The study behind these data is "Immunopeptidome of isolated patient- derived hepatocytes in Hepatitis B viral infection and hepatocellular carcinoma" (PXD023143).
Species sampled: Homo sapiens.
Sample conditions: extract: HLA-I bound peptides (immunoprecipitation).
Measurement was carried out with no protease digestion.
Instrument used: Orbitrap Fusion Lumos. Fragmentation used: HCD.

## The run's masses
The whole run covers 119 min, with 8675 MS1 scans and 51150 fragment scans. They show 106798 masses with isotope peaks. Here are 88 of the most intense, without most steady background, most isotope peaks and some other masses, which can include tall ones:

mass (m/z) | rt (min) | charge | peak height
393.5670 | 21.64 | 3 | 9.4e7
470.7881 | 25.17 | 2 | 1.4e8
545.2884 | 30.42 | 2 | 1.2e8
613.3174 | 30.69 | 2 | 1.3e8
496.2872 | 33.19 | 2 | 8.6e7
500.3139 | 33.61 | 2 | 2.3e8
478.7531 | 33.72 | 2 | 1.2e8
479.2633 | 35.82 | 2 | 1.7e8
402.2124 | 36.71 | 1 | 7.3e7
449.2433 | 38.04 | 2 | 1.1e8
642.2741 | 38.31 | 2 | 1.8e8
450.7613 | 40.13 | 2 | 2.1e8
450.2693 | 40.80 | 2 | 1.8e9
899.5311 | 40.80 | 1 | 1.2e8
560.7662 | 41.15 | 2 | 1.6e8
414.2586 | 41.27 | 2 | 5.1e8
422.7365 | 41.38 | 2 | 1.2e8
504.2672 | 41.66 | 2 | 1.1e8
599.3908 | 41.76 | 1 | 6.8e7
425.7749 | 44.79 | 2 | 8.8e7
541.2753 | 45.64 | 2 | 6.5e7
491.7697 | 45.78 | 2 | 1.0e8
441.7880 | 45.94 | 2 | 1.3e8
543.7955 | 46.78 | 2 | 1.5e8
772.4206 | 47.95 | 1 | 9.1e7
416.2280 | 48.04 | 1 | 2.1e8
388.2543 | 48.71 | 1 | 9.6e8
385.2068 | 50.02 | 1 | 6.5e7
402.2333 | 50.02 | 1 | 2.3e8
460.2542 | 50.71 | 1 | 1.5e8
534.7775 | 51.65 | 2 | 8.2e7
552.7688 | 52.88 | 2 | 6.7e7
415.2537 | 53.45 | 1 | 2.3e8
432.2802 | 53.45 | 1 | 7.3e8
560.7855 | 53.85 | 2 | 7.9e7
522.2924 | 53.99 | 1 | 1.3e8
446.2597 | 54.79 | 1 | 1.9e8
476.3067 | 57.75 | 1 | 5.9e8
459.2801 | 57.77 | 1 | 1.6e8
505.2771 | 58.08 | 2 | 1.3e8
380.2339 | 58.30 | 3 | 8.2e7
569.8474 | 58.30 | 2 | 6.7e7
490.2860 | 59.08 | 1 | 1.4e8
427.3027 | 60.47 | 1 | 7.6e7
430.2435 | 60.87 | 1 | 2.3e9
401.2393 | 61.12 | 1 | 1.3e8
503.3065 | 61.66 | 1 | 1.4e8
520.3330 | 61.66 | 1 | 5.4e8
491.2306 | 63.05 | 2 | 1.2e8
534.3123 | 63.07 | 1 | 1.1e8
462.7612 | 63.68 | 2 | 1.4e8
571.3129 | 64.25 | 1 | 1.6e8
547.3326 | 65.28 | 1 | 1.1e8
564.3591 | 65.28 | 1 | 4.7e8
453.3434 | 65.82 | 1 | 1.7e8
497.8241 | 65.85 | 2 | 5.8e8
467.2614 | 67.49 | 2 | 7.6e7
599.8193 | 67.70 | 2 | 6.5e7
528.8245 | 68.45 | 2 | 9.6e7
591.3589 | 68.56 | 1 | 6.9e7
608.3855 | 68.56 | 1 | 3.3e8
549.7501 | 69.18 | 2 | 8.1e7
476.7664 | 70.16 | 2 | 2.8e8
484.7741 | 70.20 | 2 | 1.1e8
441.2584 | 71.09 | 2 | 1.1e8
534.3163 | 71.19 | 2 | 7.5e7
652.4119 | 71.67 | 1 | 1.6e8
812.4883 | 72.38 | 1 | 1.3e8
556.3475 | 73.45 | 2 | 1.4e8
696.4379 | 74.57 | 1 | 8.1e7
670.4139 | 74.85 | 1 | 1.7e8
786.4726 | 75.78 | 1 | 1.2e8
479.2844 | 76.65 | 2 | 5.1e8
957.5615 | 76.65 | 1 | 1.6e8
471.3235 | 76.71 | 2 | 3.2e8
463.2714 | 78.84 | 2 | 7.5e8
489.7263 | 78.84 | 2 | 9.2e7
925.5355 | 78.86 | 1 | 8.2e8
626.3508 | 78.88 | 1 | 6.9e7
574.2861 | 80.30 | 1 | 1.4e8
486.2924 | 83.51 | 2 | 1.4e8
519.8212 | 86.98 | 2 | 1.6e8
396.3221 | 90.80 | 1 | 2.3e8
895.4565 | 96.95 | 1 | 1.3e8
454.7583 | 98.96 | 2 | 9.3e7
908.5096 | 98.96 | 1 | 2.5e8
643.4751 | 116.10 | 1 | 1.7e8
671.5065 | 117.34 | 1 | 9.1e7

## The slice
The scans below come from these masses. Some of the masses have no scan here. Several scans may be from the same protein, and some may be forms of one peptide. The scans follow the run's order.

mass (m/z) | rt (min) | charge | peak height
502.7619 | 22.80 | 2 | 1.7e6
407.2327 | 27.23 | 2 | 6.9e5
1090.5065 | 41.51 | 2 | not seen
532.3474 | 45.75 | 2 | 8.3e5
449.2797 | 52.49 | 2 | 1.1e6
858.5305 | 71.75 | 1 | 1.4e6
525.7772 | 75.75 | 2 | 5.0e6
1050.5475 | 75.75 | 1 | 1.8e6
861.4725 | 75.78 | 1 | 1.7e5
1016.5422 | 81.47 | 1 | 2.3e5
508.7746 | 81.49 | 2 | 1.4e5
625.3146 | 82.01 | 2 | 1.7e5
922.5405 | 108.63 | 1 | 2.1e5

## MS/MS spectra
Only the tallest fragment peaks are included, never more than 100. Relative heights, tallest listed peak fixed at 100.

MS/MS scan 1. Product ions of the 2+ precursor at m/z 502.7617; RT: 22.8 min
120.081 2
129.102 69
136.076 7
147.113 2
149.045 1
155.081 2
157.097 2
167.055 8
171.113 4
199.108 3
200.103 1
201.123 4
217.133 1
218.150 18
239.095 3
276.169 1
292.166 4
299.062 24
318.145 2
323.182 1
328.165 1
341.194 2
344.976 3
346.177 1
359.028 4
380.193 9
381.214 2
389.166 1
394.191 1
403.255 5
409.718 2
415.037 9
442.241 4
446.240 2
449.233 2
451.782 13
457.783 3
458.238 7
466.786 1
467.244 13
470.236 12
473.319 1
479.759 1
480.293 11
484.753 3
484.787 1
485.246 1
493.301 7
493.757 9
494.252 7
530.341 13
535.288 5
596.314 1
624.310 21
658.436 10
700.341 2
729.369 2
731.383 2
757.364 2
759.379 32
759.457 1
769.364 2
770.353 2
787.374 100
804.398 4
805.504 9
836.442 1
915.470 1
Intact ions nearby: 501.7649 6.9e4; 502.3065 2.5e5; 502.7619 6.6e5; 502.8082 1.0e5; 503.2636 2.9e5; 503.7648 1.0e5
Peak identities:
218.15,y2 +KA
381.21,y3 +Y
535.29,y5 +PG
341.19,b3 +SPR
470.24,b4 +E
624.31,b6 +PG
787.37,b7 +Y
394.19,b7++
915.47,b8 +K
458.24,b8++
201.12,y2-NH3
323.18,b3-H2O
769.36,b7-H2O
770.35,b7-NH3
449.23,b8-H2O++
157.10,a2
442.24,a4
596.31,a6
759.38,a7
493.76,precursor-H2O++
494.25,precursor-NH3++
155.08,internal PG
292.17,internal YK
318.15,internal PGY
446.24,internal PGYK
700.34,internal PREPGY
136.08,Imm-Y
Top hit: SPREPGYKA - firm

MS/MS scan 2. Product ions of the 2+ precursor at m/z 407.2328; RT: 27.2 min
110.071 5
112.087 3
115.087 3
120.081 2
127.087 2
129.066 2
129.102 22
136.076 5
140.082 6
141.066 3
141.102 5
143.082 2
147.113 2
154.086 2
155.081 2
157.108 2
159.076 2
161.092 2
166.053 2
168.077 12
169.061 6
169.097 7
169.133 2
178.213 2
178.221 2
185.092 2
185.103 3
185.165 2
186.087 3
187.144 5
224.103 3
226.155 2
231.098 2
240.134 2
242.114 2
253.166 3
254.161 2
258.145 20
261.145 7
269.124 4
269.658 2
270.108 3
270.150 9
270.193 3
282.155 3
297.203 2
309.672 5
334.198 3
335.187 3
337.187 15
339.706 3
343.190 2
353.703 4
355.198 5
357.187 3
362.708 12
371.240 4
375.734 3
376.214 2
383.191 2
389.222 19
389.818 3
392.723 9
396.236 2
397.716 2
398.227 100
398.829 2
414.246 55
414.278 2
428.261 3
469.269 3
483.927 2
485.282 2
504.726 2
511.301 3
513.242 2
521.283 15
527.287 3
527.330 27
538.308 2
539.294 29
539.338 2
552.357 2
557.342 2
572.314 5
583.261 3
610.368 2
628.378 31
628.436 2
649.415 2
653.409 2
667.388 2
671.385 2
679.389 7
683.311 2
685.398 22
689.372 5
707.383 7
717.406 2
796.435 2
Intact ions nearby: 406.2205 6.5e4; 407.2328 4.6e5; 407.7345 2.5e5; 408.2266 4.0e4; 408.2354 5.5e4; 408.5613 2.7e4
Peak identities:
161.09,y2 +AA
258.15,y3 +P
414.25,y4 +R
527.33,y5 +I
628.38,y6 +T
685.40,y7 +G
186.09,b2 +QG
362.71,b7++
143.08,y2-H2O
240.13,y3-H2O
396.24,y4-H2O
610.37,y6-H2O
667.39,y7-H2O
334.20,y7-H2O++
168.08,b2-H2O
169.06,b2-NH3
269.12,b3-H2O
270.11,b3-NH3
383.19,b4-NH3
538.31,b5-H2O
539.29,b5-NH3
269.66,b5-H2O++
270.15,b5-NH3++
707.38,b7-NH3
353.70,b7-H2O++
398.23,precursor-H2O++
141.07,internal GT-H2O
141.10,internal PA-CO
159.08,internal GT
169.10,internal PA
254.16,internal RP
270.19,internal IR
371.24,internal TIR
428.26,internal GTIR
112.09,Imm-R-NH3
Top hit: QGTIRPAA - firm

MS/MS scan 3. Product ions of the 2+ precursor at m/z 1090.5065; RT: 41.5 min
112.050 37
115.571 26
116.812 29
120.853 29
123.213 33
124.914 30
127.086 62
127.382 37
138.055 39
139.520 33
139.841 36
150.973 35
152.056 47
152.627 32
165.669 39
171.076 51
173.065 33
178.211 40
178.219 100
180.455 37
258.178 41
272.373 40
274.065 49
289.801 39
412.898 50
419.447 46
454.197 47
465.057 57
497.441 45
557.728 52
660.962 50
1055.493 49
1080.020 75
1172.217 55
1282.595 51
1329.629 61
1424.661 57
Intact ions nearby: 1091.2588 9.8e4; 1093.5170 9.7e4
Peak identities: nothing assigned
Top hit: none found

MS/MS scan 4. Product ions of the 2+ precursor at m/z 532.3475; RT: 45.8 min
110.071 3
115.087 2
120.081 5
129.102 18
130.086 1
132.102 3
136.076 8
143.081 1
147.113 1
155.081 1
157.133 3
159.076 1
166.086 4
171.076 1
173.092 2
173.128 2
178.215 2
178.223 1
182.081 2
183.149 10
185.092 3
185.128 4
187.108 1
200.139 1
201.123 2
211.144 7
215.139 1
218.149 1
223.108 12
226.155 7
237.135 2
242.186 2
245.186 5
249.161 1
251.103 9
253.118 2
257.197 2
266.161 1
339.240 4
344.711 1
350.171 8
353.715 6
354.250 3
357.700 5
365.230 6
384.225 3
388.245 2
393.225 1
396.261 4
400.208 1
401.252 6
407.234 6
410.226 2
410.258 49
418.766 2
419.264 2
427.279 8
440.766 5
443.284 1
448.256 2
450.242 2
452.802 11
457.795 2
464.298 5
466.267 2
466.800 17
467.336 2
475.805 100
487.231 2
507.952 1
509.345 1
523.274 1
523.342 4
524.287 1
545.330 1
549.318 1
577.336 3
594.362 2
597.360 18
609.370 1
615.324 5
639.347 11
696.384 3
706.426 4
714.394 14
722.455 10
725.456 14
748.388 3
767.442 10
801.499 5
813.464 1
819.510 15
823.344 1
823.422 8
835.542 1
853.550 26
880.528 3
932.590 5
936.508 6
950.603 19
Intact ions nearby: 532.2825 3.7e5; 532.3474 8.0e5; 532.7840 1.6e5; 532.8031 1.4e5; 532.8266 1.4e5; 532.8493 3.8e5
Peak identities:
132.10,y1 +L
245.19,y2 +I
443.28,y4 +PT
597.36,y6 +PG
725.46,y7 +K
853.55,y8 +K
427.28,y8++
950.60,y9 +P
475.81,y9++
211.14,b2 +LP
339.24,b3 +K
467.34,b4 +K
819.51,b8
410.26,b8++
932.59,b9 +I
466.80,b9++
835.54,y8-H2O
418.77,y8-NH3++
801.50,b8-H2O
401.25,b8-H2O++
457.80,b9-H2O++
183.15,a2
523.34,precursor-H2O++
155.08,internal PG
215.14,internal TI
226.16,internal PK
257.20,internal KK
354.25,internal PKK
466.27,internal PGPTI
419.26,y8-NH3++ M+1
Top hit: LPKKPGPTIL - firm
Probably co-isolated: SYVHKVPSF/2 at m/z 532.28, with y1 166.09, b2 251.10, y2 253.12, b3 350.17, b4 487.23, y5 577.34, b5 615.32, b6 714.39, y7 813.46

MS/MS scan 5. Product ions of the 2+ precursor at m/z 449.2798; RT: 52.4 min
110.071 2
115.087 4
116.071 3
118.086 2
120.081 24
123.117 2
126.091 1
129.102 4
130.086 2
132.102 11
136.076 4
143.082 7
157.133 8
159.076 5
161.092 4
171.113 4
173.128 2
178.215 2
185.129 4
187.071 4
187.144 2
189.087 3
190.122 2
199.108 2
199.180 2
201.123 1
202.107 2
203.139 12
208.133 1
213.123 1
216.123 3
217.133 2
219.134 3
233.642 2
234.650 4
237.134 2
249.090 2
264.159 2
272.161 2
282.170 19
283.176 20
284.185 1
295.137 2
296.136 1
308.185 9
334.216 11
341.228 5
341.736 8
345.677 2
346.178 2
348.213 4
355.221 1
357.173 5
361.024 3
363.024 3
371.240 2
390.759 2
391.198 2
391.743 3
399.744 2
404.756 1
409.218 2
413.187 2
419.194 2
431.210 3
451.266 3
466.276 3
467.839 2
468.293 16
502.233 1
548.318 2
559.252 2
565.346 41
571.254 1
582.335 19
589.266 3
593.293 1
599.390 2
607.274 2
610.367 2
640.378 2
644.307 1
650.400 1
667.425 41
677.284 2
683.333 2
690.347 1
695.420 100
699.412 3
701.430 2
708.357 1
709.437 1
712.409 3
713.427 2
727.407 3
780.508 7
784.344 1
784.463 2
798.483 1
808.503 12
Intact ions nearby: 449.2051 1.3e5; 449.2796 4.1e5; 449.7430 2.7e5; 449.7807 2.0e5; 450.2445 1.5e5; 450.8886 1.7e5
Peak identities:
203.14,y2 +LA
713.43,y7
784.46,y8 +A
185.13,b2 +LA
341.23,b3 +R
582.34,b6 +PSG
695.42,b7 +L
348.21,b7++
808.50,b8 +L
404.76,b8++
157.13,a2
667.43,a7
780.51,a8
Top hit: LARPSGLLA - firm
Probably co-isolated: DAFPPPRV/2 at m/z 449.74, with y1 118.09, b2 187.07, y3 371.24, y4 468.29, y5 565.35, y6 712.41

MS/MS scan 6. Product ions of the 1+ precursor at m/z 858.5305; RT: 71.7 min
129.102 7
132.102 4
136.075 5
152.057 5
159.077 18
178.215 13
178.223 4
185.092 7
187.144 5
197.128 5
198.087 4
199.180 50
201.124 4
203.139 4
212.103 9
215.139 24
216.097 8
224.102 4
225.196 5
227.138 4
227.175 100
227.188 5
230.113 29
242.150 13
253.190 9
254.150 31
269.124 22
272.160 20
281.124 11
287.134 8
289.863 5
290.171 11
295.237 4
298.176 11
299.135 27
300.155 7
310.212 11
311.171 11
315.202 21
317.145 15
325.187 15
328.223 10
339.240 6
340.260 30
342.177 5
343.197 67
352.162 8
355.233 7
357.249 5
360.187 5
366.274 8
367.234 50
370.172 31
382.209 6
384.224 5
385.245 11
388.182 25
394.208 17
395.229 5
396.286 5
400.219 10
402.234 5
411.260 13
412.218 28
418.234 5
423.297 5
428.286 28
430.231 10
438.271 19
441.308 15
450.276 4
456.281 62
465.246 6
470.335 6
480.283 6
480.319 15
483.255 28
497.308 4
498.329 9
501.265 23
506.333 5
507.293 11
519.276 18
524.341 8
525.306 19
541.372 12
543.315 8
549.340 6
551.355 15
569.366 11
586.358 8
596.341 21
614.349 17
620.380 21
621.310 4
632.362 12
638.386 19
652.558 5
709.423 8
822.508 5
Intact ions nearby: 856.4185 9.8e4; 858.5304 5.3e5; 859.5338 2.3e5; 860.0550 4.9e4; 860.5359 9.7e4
Peak identities:
132.10,y1 +L
203.14,y2 +A
290.17,y3 +S
418.23,y5 +GA
519.28,y6 +T
632.36,y7 +L
227.18,b2 +II
340.26,b3 +L
441.31,b4 +T
498.33,b5 +G
569.37,b6 +A
272.16,y3-H2O
343.20,y4-H2O
400.22,y5-H2O
501.27,y6-H2O
614.35,y7-H2O
423.30,b4-H2O
480.32,b5-H2O
551.36,b6-H2O
638.39,b7-H2O
709.42,b8-H2O
199.18,a2
470.34,a5
541.37,a6
198.09,internal GAS-H2O
212.10,internal TGA-H2O
216.10,internal GAS
230.11,internal TGA
287.13,internal GASA
310.21,internal ILT-H2O
317.15,internal TGAS
328.22,internal ILT
385.25,internal ILTG
Top hit: IILTGASAL - firm

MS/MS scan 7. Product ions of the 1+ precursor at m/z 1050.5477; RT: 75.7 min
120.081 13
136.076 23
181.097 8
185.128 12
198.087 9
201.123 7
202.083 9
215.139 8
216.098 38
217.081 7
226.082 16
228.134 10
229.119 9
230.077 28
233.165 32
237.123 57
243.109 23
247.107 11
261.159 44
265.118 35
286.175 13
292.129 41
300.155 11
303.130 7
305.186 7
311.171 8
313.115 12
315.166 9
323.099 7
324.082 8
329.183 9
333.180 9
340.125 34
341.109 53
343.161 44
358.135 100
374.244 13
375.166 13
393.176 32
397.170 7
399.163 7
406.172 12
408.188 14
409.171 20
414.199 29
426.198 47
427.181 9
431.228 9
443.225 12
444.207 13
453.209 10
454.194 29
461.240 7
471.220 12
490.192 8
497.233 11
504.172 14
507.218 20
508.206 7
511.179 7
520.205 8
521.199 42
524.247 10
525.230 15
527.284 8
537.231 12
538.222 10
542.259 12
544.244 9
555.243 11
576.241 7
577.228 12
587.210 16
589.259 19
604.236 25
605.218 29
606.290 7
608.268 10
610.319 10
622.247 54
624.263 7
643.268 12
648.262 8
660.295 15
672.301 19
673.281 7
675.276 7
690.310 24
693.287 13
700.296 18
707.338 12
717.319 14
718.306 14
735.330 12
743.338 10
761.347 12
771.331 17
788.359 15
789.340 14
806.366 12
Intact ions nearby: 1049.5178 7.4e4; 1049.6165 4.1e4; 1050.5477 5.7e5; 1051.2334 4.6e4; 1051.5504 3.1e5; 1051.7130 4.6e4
Peak identities:
265.12,b2 +TY
393.18,b3 +Q
507.22,b4 +N
622.25,b5 +D
735.33,b6 +I
806.37,b7 +A
490.19,b4-NH3
604.24,b5-H2O
605.22,b5-NH3
717.32,b6-H2O
718.31,b6-NH3
788.36,b7-H2O
789.34,b7-NH3
237.12,a2
707.34,a6
300.16,internal DIA
343.16,internal NDI
358.14,internal QND
406.17,internal YQN
414.20,internal NDIA
471.22,internal QNDI
521.20,internal YQND
136.08,Imm-Y
Top hit: TYQNDIALI - firm

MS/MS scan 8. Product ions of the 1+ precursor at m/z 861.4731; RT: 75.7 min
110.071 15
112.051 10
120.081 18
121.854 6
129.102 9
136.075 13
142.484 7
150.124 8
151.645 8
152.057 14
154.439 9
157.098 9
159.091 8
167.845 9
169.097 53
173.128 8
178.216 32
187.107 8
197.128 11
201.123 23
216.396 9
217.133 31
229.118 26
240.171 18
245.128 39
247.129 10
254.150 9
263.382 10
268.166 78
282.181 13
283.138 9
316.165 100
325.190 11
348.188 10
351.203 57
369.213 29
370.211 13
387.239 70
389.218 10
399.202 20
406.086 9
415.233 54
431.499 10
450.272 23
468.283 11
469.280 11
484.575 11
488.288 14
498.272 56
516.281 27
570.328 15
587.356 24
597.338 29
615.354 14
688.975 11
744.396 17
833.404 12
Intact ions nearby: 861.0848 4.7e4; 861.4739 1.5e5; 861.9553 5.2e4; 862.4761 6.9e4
Peak identities:
247.13,y2 +EV
245.13,b2 +FP
316.17,b3 +A
415.23,b4 +V
516.28,b5 +T
615.35,b6 +V
744.40,b7 +E
229.12,y2-H2O
498.27,b5-H2O
597.34,b6-H2O
217.13,a2
387.24,a4
488.29,a5
587.36,a6
268.17,internal PAV
369.21,internal PAVT
468.28,internal PAVTV
120.08,Imm-F
Top hit: FPAVTVEV - good

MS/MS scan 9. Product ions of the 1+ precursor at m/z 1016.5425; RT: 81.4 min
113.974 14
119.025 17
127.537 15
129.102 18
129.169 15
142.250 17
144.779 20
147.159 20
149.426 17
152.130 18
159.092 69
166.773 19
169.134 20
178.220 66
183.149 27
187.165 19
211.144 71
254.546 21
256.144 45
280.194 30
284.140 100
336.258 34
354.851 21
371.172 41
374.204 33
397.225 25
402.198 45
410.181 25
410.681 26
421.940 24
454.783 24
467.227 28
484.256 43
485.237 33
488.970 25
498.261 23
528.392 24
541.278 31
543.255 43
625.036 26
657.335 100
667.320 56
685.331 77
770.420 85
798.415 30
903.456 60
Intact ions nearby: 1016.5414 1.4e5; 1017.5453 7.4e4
Peak identities:
903.46,y9
211.14,b2 +LP
397.23,b3 +W
484.26,b4 +S
541.28,b5 +G
685.33,b7 +SG
798.42,b8 +L
667.32,b7-H2O
183.15,a2
657.34,a7
770.42,a8
371.17,internal PWS
159.09,Imm-W
Top hit: LPWSGSGLTV - firm

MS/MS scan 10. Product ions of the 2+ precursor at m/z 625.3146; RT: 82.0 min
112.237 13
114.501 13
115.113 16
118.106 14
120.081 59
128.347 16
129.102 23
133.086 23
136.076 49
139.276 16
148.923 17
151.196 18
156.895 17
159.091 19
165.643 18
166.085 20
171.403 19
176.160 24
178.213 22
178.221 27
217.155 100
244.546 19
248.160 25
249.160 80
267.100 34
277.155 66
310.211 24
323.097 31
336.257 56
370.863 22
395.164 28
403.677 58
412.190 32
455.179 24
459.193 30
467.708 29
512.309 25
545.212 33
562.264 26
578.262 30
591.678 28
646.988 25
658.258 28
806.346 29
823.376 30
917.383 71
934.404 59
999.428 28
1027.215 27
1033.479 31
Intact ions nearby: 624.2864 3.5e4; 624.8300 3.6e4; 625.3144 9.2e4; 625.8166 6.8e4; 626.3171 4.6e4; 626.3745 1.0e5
Peak identities:
217.16,y2 +VV
277.16,b2 +YL
578.26,b4 +WD
806.35,b6 +NN
934.40,b7 +Q
1033.48,b8 +V
917.38,b7-NH3
249.16,a2
136.08,Imm-Y
159.09,Imm-W
Top hit: YLWDNNQVVV - firm

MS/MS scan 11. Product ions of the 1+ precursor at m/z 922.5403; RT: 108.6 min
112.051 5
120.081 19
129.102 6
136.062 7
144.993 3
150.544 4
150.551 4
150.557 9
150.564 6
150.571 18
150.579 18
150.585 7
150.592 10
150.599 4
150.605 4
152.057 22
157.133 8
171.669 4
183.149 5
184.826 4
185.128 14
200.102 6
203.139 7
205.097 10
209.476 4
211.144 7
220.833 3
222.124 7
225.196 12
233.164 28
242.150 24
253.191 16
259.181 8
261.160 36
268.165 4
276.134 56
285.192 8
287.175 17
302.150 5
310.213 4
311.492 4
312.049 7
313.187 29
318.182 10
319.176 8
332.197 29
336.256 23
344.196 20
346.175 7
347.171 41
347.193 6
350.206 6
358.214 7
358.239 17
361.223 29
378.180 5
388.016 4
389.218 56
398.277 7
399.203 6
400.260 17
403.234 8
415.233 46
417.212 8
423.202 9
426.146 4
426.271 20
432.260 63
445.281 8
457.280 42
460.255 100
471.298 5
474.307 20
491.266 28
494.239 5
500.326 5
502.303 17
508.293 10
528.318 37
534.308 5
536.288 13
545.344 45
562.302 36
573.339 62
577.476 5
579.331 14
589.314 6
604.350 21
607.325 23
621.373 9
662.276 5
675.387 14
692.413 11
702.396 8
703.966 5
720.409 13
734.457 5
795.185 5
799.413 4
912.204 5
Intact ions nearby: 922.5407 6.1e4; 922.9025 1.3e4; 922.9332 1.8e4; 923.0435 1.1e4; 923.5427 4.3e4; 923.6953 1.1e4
Peak identities:
203.14,y2 +LA
350.21,y3 +F
185.13,b2 +AL
332.20,b3 +F
389.22,b4 +G
460.26,b5 +A
573.34,b6 +L
720.41,b7 +F
445.28,y4-H2O
702.40,b7-H2O
157.13,a2
361.22,a4
432.26,a5
545.34,a6
692.41,a7
242.15,internal GAL
276.13,internal FGA
318.18,internal LFG
120.08,Imm-F
Top hit: ALFGALFLA - firm

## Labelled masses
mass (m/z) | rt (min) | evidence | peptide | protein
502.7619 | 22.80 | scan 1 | SPREPGYKA | THRAP3
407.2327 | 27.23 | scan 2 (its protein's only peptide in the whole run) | QGTIRPAA | ANXA7 (rests on one peptide)
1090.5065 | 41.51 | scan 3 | unknown | -
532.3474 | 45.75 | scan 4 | LPKKPGPTIL | FRMD4B
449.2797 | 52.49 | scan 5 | LARPSGLLA | THRAP3
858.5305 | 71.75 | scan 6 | IILTGASAL | ACACB
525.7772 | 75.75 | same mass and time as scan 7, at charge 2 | TYQNDIALI | CFI
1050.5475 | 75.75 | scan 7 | TYQNDIALI | CFI
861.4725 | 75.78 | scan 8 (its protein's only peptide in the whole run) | FPAVTVEV | SLC29A1 (rests on one peptide)
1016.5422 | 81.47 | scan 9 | LPWSGSGLTV | ACACB
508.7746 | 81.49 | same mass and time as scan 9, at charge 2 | LPWSGSGLTV | ACACB
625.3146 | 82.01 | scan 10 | YLWDNNQVVV | ACACB
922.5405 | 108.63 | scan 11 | ALFGALFLA | PLTP

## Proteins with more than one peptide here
- Scans 1 and 5: 2 peptides of Thyroid hormone receptor-associated protein 3 (THRAP3, Q9Y2W1). These scans cover residues 580-588 and 698-706 of its 955 residues.
- Scans 6, 9 and 10: 3 peptides of Acetyl-CoA carboxylase 2 (ACACB, O00763). These scans cover residues 400-409, 1957-1965 and 2373-2382 of its 2458 residues.